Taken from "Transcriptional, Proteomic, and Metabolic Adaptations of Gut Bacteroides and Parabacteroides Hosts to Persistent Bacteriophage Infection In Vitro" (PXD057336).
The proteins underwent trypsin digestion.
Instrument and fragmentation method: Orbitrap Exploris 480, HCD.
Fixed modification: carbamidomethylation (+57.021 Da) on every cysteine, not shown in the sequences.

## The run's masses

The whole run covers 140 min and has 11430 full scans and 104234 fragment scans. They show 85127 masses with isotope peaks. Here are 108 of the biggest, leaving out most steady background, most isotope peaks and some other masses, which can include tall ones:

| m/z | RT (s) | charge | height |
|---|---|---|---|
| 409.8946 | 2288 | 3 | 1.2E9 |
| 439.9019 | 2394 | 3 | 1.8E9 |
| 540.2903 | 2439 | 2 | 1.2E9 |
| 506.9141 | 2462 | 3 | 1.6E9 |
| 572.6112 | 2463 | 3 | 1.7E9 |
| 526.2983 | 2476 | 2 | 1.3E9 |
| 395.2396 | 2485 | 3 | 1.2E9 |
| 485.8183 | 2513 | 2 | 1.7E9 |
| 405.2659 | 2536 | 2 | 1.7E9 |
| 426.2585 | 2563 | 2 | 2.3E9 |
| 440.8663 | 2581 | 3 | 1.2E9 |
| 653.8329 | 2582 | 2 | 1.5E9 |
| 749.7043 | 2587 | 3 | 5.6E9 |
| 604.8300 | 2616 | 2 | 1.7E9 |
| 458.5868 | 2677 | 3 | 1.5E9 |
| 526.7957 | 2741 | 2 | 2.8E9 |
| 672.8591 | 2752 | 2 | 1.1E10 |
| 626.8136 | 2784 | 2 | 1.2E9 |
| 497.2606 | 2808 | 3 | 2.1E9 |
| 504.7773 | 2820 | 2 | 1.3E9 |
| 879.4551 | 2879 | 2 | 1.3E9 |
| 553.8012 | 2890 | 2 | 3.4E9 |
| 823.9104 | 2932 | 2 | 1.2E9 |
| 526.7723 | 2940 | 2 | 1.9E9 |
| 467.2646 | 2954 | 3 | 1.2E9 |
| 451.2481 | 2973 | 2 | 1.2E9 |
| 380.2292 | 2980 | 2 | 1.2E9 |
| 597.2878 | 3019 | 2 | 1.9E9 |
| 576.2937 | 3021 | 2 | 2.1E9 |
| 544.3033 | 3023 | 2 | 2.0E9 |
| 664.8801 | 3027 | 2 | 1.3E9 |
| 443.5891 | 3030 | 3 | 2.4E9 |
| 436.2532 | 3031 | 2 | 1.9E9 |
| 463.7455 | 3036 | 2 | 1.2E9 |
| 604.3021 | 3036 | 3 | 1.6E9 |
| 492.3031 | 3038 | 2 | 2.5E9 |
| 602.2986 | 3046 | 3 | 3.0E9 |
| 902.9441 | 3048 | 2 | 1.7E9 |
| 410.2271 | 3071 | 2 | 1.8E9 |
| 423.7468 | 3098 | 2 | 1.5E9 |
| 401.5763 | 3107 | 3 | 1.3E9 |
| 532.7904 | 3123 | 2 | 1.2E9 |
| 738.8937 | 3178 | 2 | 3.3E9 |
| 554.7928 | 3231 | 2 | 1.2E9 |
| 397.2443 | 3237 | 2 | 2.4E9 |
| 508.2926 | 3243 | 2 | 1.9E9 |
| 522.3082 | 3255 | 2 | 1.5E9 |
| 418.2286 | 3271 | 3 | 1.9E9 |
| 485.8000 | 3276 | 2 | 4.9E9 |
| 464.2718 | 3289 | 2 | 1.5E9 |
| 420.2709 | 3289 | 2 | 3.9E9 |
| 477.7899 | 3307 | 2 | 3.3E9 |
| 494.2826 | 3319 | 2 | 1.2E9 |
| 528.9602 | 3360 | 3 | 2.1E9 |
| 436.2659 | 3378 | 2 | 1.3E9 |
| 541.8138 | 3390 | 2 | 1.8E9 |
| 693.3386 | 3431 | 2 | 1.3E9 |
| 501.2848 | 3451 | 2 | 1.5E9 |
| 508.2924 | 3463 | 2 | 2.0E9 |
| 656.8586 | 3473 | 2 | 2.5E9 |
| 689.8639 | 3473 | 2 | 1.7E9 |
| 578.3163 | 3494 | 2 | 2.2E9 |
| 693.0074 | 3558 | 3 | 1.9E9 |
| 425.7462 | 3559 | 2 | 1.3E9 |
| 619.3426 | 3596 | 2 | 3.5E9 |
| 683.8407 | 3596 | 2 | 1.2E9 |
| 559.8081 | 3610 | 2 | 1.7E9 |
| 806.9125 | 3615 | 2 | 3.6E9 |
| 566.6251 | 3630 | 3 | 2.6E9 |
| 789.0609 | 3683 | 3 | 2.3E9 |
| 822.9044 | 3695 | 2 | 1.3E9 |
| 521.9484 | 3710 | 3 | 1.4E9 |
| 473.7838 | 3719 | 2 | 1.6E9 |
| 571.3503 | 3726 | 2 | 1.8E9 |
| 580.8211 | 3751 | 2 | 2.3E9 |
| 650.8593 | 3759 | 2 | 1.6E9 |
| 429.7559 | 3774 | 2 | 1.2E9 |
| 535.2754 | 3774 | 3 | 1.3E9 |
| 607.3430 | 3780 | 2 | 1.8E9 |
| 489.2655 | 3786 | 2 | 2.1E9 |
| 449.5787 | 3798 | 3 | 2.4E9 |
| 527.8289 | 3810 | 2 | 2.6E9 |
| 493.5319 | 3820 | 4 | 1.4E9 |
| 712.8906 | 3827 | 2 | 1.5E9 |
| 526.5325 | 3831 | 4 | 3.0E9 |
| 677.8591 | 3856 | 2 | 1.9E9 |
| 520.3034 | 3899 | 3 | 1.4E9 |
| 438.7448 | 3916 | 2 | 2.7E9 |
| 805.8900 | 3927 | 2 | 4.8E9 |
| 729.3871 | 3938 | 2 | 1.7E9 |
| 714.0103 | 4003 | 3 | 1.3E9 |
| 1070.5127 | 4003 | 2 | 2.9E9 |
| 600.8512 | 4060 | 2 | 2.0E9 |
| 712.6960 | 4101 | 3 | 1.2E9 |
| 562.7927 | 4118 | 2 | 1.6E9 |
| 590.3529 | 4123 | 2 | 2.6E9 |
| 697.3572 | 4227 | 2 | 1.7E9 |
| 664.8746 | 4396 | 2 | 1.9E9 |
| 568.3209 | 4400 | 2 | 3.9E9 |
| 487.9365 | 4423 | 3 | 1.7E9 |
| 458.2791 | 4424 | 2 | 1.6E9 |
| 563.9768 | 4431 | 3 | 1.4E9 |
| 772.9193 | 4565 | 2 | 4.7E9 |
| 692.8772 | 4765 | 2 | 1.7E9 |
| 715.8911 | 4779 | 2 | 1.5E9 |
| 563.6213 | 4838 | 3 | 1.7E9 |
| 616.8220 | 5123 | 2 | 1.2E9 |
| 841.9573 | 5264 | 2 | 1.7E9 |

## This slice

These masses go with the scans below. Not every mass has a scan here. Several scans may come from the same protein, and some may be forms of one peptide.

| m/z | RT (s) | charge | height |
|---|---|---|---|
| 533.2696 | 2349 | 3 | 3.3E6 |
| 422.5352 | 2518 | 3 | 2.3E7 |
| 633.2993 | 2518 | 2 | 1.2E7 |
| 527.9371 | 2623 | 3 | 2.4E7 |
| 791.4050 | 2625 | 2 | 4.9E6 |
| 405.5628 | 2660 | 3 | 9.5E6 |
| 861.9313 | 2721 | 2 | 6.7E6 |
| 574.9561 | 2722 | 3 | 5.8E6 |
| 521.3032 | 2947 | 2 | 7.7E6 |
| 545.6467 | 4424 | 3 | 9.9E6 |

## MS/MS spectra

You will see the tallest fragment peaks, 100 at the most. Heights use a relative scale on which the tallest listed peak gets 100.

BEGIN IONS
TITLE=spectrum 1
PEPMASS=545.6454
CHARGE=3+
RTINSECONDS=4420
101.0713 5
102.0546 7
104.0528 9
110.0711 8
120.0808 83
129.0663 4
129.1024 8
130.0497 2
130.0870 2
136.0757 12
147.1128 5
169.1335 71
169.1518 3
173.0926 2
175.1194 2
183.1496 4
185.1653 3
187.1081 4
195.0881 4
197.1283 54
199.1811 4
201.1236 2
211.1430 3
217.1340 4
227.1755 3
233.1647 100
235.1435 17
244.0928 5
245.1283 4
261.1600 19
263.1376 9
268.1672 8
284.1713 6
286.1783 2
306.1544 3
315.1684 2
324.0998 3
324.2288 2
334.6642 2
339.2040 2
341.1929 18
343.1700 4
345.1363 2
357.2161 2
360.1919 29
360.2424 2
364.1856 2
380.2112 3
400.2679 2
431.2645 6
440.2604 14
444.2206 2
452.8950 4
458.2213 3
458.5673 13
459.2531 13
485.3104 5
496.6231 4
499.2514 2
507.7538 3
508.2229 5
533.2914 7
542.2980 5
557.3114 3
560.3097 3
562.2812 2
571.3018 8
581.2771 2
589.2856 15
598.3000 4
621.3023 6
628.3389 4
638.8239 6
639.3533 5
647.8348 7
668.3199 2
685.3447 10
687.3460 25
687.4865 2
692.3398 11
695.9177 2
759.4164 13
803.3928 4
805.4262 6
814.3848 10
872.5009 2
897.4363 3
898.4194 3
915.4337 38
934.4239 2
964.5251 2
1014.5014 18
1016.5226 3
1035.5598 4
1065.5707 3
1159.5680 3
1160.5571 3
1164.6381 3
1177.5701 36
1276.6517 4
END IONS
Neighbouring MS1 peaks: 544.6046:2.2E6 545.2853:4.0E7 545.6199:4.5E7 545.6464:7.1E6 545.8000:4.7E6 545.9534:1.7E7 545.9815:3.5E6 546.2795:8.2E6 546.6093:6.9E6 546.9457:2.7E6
Best candidate: FPILVTGDAVHPIQK (very likely, 90%)
From: DNA-binding transcriptional activator of the SARP family (DWZ32_17065, A0AB37M5X9, Bacteroides intestinalis)
Explained peaks: 101.07 is imm(Q); 110.07 is imm(H); 120.08 is imm(F); 129.10 is y1-H2O; 130.09 is y1-NH3; 147.11 is y1; 217.13 is a2; 245.13 is b2; 485.31 is y4; 496.62 is y14^3+; 533.29 is y10^2+; 695.92 is y13^2+; 964.53 is y9; 1065.57 is y10; 1164.64 is y11
Probably mixed in: FIPVYVTENMVGHK [z=3] - 261.16 is b2; 284.17 is y2; 341.19 is y3; 440.26 is y4; 571.30 is y5; 685.34 is y6; 814.38 is y7; 915.43 is y8; 1014.50 is y9; 1177.57 is y10

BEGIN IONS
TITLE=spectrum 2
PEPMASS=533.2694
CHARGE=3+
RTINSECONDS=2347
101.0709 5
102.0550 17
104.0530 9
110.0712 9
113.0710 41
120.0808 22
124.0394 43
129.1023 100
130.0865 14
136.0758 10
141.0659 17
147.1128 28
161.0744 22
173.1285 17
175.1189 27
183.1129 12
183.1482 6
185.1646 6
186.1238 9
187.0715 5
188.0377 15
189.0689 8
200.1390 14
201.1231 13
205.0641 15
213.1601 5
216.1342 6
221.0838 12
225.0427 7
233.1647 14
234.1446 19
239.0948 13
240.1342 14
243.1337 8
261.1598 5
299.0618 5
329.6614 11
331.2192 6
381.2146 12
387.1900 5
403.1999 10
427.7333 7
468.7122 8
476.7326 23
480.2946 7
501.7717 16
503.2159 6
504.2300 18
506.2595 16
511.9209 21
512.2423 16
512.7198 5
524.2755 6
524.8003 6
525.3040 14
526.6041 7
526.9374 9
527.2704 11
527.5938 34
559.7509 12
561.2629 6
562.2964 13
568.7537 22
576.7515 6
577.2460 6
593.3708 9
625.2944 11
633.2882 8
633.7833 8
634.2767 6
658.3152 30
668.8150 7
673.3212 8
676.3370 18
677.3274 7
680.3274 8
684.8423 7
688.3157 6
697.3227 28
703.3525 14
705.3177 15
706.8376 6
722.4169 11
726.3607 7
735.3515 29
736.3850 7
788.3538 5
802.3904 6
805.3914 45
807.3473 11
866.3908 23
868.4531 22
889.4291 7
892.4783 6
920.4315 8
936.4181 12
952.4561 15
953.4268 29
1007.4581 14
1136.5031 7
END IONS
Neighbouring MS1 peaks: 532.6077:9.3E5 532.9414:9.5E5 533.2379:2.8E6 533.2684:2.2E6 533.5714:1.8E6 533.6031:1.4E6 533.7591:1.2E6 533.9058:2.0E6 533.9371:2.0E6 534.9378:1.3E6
Best candidate: KGADM[Oxidation]NDKEIVFSK (near certain, 99%)
From: DUF3276 family protein (DW712_03630, A0A414LIC2, Bacteroides intestinalis)
Explained peaks: 102.06 is imm(E); 104.05 is imm(M); 120.08 is b3-H2O^2+; 129.10 is y1-H2O; 130.09 is y1-NH3; 147.11 is y1; 186.12 is b2; 216.13 is y2-H2O; 234.14 is y2; 240.13 is b3-NH3; 381.21 is y3; 503.22 is b9^2+; 527.27 is p-H2O^3+; 527.59 is p-NH3^3+; 559.75 is b10^2+; 593.37 is y5; 703.35 is y13-CH4SO^2+; 706.84 is y12^2+; 722.42 is y6; 735.35 is y13^2+
Probably mixed in: GM[Oxidation]GSLEAMENGSKDR [z=3] - 175.12 is y1; 205.06 is b2; 562.30 is y5; 676.34 is y6; 936.42 is y8; 1007.46 is y9; 1136.50 is y10

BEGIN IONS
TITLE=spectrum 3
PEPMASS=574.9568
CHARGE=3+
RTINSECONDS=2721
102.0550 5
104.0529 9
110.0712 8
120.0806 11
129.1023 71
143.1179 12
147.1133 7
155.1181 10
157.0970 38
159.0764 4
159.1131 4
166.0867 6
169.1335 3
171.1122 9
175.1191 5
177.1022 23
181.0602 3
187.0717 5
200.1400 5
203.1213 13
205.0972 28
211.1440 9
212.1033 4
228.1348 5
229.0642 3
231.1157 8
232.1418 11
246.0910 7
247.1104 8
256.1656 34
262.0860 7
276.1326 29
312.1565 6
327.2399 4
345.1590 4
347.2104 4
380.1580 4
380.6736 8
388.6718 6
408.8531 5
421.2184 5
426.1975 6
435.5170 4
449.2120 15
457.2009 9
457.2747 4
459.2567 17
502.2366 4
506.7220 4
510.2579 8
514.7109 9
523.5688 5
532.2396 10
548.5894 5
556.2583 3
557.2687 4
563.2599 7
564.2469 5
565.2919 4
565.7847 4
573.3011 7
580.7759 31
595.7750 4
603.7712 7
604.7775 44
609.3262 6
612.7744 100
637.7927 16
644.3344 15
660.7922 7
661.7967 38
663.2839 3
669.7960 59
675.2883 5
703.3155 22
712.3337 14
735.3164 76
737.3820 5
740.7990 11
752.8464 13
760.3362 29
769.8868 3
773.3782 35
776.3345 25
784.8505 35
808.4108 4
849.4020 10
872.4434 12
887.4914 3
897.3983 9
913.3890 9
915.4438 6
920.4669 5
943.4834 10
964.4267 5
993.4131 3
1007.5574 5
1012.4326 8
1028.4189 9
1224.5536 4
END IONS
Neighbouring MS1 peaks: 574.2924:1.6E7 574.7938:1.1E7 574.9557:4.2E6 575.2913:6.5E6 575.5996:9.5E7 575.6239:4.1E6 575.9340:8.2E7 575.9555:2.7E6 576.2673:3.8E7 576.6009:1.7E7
Best candidate: KVVTGEGEDAQVSFEK (very likely, 90%)
From: DUF3276 family protein (DW712_03630, A0A414LIC2, Bacteroides intestinalis)
Explained peaks: 102.06 is imm(E); 120.08 is imm(F); 129.10 is y1-H2O; 147.11 is y1; 155.12 is b3-H2O^2+; 211.14 is b2-NH3; 327.24 is b3; 510.26 is y4; 609.33 is y5; 737.38 is y6; 915.44 is b9

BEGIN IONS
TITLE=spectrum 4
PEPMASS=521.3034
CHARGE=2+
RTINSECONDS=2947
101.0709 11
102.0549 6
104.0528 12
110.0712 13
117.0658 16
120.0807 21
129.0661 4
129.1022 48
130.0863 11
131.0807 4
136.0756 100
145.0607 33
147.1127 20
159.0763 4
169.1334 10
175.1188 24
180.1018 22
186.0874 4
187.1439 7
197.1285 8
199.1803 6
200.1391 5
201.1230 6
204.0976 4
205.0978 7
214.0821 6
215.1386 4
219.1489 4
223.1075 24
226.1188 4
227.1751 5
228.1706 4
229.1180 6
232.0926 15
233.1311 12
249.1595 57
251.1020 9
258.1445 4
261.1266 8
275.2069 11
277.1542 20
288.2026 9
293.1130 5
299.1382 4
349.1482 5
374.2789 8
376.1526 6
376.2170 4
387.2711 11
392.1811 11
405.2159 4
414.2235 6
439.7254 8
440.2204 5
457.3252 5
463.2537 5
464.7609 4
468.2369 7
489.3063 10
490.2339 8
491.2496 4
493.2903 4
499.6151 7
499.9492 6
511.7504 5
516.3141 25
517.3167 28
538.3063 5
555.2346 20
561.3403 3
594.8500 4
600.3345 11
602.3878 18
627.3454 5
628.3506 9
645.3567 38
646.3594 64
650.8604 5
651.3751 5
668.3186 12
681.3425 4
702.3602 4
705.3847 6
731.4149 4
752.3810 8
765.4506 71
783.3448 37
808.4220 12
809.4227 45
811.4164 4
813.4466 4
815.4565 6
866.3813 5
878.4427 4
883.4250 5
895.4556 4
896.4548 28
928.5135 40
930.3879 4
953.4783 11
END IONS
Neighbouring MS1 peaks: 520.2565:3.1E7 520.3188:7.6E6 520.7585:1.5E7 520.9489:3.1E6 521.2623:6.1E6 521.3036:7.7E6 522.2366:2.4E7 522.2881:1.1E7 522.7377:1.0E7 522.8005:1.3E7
Best candidate: IYYLDVKK (near certain, 99%)
From: DUF3276 family protein (DW712_03630, A0A414LIC2, Bacteroides intestinalis)
Explained peaks: 129.10 is y1-H2O; 130.09 is y1-NH3; 136.08 is imm(Y); 147.11 is y1; 249.16 is a2; 275.21 is y2; 277.15 is b2; 374.28 is y3; 392.18 is int(YLD); 440.22 is b3; 464.76 is y7^2+; 489.31 is y4; 491.25 is int(YLDV); 602.39 is y5; 765.45 is y6; 928.51 is y7
Probably mixed in: SGSYEEVLR [z=2] - 145.06 is b2; 175.12 is y1; 232.09 is b3; 288.20 is y2; 387.27 is y3; 516.31 is y4; 645.36 is y5; 808.42 is y6; 895.46 is y7

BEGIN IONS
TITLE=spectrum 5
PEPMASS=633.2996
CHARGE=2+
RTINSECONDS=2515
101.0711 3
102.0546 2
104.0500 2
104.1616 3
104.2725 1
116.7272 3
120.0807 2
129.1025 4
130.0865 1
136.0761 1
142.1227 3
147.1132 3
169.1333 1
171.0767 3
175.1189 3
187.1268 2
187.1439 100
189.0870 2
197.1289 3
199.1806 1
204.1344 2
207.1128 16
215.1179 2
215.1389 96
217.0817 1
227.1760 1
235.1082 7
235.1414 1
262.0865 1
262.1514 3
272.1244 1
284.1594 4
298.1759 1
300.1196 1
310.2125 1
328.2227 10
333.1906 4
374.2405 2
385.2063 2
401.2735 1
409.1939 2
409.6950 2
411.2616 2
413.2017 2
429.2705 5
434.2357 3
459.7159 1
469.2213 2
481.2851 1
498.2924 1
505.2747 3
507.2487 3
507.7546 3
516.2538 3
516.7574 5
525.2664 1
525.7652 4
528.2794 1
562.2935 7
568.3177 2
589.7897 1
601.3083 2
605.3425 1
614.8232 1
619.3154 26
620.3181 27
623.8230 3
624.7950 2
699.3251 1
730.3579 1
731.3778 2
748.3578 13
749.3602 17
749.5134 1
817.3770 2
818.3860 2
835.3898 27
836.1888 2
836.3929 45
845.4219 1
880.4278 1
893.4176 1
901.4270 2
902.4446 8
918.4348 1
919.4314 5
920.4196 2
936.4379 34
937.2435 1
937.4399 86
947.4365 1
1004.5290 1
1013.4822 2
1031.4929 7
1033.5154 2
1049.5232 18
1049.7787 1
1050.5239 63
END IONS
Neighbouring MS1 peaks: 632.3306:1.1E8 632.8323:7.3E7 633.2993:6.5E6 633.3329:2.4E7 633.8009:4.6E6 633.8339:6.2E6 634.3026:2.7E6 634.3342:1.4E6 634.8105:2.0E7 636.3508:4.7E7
Best candidate: SFEGNYGHGLGK (very likely, 90%)
From: UPF0597 protein EAJ06_22580 (EAJ06_22580, A0A4Q5H1K4, Bacteroides intestinalis)
Explained peaks: 102.05 is imm(E); 120.08 is imm(F); 129.10 is y1-H2O; 130.09 is y1-NH3; 136.08 is imm(Y); 147.11 is y1; 204.13 is y2; 207.11 is a2; 235.11 is b2; 374.24 is y4; 507.25 is y10-H2O^2+; 507.75 is y10-H2O^2+ iso1; 516.25 is y10^2+; 568.32 is y6; 589.79 is y11^2+; 624.80 is p-NH3^2+; 731.38 is y7; 845.42 is y8; 902.44 is y9; 1013.48 is y10-H2O; 1031.49 is y10

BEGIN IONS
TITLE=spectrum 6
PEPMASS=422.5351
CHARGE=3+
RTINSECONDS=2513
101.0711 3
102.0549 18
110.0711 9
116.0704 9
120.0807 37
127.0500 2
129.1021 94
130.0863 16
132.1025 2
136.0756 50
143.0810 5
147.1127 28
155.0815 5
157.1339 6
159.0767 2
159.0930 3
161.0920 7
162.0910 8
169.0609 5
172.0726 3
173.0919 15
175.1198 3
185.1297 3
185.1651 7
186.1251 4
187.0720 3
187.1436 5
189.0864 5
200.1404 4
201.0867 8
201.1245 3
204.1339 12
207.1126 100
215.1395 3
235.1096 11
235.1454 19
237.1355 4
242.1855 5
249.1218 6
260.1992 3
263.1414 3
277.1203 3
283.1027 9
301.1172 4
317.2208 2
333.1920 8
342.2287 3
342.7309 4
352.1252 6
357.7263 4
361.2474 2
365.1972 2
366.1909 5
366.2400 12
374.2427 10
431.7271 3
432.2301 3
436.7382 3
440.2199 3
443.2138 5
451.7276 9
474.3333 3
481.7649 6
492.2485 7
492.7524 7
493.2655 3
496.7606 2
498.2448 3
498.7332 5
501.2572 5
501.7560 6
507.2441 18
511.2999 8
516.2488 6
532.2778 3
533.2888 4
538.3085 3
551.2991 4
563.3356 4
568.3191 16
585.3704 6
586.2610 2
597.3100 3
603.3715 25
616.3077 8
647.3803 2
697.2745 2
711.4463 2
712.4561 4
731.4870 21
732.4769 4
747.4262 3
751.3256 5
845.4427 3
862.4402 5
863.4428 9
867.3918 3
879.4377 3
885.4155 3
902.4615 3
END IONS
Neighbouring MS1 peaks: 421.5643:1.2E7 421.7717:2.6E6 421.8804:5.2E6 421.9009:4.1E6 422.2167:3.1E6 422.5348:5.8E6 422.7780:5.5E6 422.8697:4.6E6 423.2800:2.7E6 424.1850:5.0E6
The same neutral mass as scan 5, in a different charge state and at about the same time. Recurring here: that scan's b2, y1, y2, y4, y6, y9 and y10^2+.
Best candidate: SFEGNYGHGLGK (near certain, 99%)
From: UPF0597 protein EAJ06_22580 (EAJ06_22580, A0A4Q5H1K4, Bacteroides intestinalis)
Explained peaks: 102.05 is imm(E); 110.07 is imm(H); 120.08 is imm(F); 129.10 is y1-H2O; 130.09 is y1-NH3; 136.08 is imm(Y); 147.11 is y1; 159.08 is int(EG-CO); 169.06 is int(EG-H2O); 172.07 is int(GN); 186.13 is y2-H2O; 187.07 is int(EG); 204.13 is y2; 207.11 is a2; 235.11 is b2; 249.12 is int(FE-CO); 277.12 is int(FE); 283.10 is int(EGN-H2O); 301.12 is int(EGN); 317.22 is y3; 366.19 is y7^2+; 374.24 is y4; 443.21 is y9-NH3^2+; 451.73 is y9^2+; 507.24 is y10-H2O^2+; 511.30 is y5; 516.25 is y10^2+; 551.30 is y6-NH3; 568.32 is y6; 845.44 is y8; 885.42 is y9-NH3; 902.46 is y9

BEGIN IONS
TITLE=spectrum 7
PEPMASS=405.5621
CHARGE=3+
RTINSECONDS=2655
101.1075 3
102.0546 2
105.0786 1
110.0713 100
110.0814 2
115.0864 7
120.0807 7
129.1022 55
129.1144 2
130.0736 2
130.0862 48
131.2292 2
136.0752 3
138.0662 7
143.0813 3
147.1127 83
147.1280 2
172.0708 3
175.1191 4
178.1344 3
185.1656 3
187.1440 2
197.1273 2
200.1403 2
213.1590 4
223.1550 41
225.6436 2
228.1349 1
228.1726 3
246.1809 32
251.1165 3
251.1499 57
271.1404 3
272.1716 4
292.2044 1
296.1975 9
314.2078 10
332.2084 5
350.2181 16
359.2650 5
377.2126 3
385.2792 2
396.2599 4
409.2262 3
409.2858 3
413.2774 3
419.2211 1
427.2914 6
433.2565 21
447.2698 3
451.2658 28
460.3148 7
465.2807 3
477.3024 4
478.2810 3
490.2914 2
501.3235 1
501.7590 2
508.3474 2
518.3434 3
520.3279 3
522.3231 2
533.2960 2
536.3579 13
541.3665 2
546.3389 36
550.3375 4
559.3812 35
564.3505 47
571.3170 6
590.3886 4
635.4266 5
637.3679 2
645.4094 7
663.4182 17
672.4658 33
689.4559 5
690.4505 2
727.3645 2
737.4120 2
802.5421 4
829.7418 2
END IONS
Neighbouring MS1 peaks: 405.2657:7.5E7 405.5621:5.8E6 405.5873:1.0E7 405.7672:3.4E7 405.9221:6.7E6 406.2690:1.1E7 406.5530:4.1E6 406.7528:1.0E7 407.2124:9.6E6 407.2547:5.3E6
Best candidate: HLNLTNIHPR (very likely, 85%)
From: DNA-binding transcriptional activator of the SARP family (DWZ32_17065, A0AB37M5X9, Bacteroides intestinalis)
Explained peaks: 110.07 is imm(H); 129.11 is imm(R); 175.12 is y1; 223.16 is a2; 251.15 is b2; 272.17 is y2; 409.23 is y3; 478.28 is b4; 522.32 is y4; 737.41 is y6
Probably mixed in: HLVTIVK [z=2] - 147.11 is y1; 246.18 is y2; 350.22 is b3; 359.27 is y3; 451.27 is b4; 460.31 is y4; 559.38 is y5; 564.35 is b5; 663.42 is b6; 672.47 is y6

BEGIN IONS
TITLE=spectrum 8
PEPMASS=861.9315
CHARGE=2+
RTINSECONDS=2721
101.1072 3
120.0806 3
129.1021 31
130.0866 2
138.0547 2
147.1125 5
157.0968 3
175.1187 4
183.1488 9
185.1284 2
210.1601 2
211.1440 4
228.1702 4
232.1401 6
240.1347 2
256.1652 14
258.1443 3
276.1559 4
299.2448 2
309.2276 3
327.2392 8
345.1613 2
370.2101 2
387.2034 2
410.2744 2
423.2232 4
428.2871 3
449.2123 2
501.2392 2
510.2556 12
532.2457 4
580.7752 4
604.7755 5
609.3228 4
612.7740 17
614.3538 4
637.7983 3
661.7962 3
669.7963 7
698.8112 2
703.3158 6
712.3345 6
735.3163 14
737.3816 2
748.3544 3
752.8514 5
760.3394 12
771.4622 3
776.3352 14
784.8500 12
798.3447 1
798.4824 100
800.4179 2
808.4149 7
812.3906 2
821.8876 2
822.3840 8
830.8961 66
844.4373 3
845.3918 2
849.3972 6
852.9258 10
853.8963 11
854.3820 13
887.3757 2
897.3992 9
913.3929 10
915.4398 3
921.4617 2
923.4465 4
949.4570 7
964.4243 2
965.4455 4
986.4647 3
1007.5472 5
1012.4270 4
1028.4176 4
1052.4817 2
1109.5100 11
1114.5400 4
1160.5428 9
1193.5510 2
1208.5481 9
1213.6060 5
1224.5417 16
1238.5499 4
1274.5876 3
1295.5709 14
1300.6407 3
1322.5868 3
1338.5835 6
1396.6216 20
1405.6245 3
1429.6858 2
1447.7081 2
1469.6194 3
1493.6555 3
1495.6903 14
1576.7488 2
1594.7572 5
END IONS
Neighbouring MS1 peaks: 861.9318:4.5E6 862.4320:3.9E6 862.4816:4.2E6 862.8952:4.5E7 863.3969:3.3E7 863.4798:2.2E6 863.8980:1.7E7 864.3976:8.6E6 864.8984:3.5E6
Same neutral mass as scan 3, at another charge and at about the same time. Recurring here: that scan's b3, b9, y1, y4, y5 and y6.
Best candidate: KVVTGEGEDAQVSFEK (near certain, 99%)
From: DUF3276 family protein (DW712_03630, A0A414LIC2, Bacteroides intestinalis)
Explained peaks: 101.11 is a1; 120.08 is imm(F); 129.10 is y1-H2O; 130.09 is y1-NH3; 147.11 is y1; 210.16 is b2-H2O; 211.14 is b2-NH3; 228.17 is b2; 258.14 is y2-H2O; 276.16 is y2; 299.24 is a3; 309.23 is b3-H2O; 327.24 is b3; 410.27 is b4-H2O; 423.22 is y3; 428.29 is b4; 510.26 is y4; 609.32 is y5; 614.35 is b6; 698.81 is y13^2+; 737.38 is y6; 748.35 is y14^2+; 800.42 is b8; 808.41 is y7; 852.93 is p-H2O^2+; 915.44 is b9; 923.45 is y8; 1052.48 is y9; 1109.51 is y10; 1114.54 is b11; 1213.61 is b12; 1238.55 is y11; 1295.57 is y12; 1300.64 is b13; 1396.62 is y13; 1429.69 is b14-H2O; 1447.71 is b14; 1495.69 is y14; 1576.75 is b15; 1594.76 is y15
Probably mixed in: GVVMNPVDHPM[Oxidation]GGGEGR [z=2] - 157.10 is b2; 175.12 is y1; 232.14 is y2; 256.17 is b3; 387.20 is b4; 532.25 is y6; 776.34 is y8; 913.39 is y9; 949.46 is b9; 1028.42 is y10; 1193.55 is b11; 1224.54 is y12; 1338.58 is y13; 1469.62 is y14; 1493.66 is b15

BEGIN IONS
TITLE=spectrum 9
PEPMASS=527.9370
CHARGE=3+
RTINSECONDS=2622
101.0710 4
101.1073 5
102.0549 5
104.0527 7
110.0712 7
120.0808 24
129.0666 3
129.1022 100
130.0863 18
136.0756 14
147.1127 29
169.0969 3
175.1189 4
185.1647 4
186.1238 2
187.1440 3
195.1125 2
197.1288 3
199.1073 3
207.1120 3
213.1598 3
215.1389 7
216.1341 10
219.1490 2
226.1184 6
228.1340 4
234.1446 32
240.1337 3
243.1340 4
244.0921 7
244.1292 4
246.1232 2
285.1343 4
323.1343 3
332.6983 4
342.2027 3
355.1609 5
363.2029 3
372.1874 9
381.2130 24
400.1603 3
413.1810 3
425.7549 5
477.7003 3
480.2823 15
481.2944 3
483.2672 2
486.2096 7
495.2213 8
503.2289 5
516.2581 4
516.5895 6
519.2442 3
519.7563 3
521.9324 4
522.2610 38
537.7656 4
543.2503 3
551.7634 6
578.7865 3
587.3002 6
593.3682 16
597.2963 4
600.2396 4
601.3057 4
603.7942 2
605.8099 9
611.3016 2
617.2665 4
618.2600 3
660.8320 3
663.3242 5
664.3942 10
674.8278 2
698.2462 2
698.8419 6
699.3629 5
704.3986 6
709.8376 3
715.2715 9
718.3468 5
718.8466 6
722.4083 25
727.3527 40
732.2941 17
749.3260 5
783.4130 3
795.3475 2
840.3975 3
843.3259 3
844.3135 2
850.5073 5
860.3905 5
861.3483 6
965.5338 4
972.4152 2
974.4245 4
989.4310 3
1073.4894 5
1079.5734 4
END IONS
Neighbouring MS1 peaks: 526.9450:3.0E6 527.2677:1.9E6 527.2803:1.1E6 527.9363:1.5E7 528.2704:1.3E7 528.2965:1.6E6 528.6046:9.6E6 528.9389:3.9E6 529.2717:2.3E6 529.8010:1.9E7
Against scan 2, the neutral mass is about 16.00 Da lighter. Shared peaks include scan 2's b2, y1, y2, y3, y5 and y6. Shifted by that mass, divided by the ion's charge: that scan's b9^2+ to 495.22, b10^2+ to 551.76, y12^2+ to 698.84, y13^2+ to 727.35.
Best candidate: KGADMNDKEIVFSK (near certain, 99%)
From: DUF3276 family protein (DW712_03630, A0A414LIC2, Bacteroides intestinalis)
Explained peaks: 101.07 is int(GA-CO); 101.11 is a1; 102.05 is imm(E); 104.05 is imm(M); 120.08 is b3-H2O^2+; 129.07 is int(GA); 129.10 is y1-H2O; 130.09 is y1-NH3; 147.11 is y1; 169.10 is b2-NH3; 185.16 is int(IV-CO); 186.12 is b2; 213.16 is int(IV); 215.14 is int(EI-CO); 216.13 is y2-H2O; 234.14 is y2; 240.13 is b3-NH3; 243.13 is int(EI); 244.09 is int(GAD); 244.13 is int(DK); 342.20 is int(EIV); 355.16 is b4-NH3; 363.20 is y3-H2O; 372.19 is b4; 381.21 is y3; 425.75 is y7^2+; 480.28 is y4; 483.27 is y8^2+; 495.22 is b9^2+; 503.23 is b5; 521.93 is p-H2O^3+; 522.26 is p-NH3^3+; 543.25 is b10-NH3^2+; 551.76 is b10^2+; 593.37 is y5; 597.30 is y10-NH3^2+; 600.24 is b6-NH3; 605.81 is y10^2+; 617.27 is b6; 663.32 is y11^2+; 674.83 is b12^2+; 698.84 is y12^2+; 704.40 is y6-H2O; 709.84 is b13-NH3^2+; 715.27 is b7-NH3; 718.35 is b13^2+; 718.85 is y13-NH3^2+; 722.41 is y6; 727.35 is y13^2+; 732.29 is b7; 850.51 is y7; 860.39 is b8; 965.53 is y8; 972.42 is b9-NH3; 989.43 is b9; 1079.57 is y9

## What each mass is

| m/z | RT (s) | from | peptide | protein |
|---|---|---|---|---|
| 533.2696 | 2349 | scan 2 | KGADM[Oxidation]NDKEIVFSK | DUF3276 family protein (A0A414LIC2) |
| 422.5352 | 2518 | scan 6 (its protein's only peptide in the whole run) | SFEGNYGHGLGK | UPF0597 protein EAJ06_22580 (A0A4Q5H1K4) (rests on one peptide) |
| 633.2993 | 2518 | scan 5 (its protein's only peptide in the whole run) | SFEGNYGHGLGK | UPF0597 protein EAJ06_22580 (A0A4Q5H1K4) (rests on one peptide) |
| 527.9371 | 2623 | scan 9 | KGADMNDKEIVFSK | DUF3276 family protein (A0A414LIC2) |
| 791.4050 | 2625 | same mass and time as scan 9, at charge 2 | KGADMNDKEIVFSK | DUF3276 family protein (A0A414LIC2) |
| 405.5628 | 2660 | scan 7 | HLNLTNIHPR | DNA-binding transcriptional activator of the SARP family (A0AB37M5X9) |
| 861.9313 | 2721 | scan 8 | KVVTGEGEDAQVSFEK | DUF3276 family protein (A0A414LIC2) |
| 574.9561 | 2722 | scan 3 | KVVTGEGEDAQVSFEK | DUF3276 family protein (A0A414LIC2) |
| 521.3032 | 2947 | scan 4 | IYYLDVKK | DUF3276 family protein (A0A414LIC2) |
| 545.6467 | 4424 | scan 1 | FPILVTGDAVHPIQK | DNA-binding transcriptional activator of the SARP family (A0AB37M5X9) |

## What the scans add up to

- Scans 1 and 7: 2 peptides of DNA-binding transcriptional activator of the SARP family (DWZ32_17065, A0AB37M5X9, Bacteroides intestinalis). These scans cover residues 97-111 and 368-377 of its 865 residues.
- Scans 2, 3, 4, 8 and 9: 3 peptides of DUF3276 family protein (DW712_03630, A0A414LIC2, Bacteroides intestinalis). These scans cover residues 7-20, 28-35 and 50-65 of its 149 residues.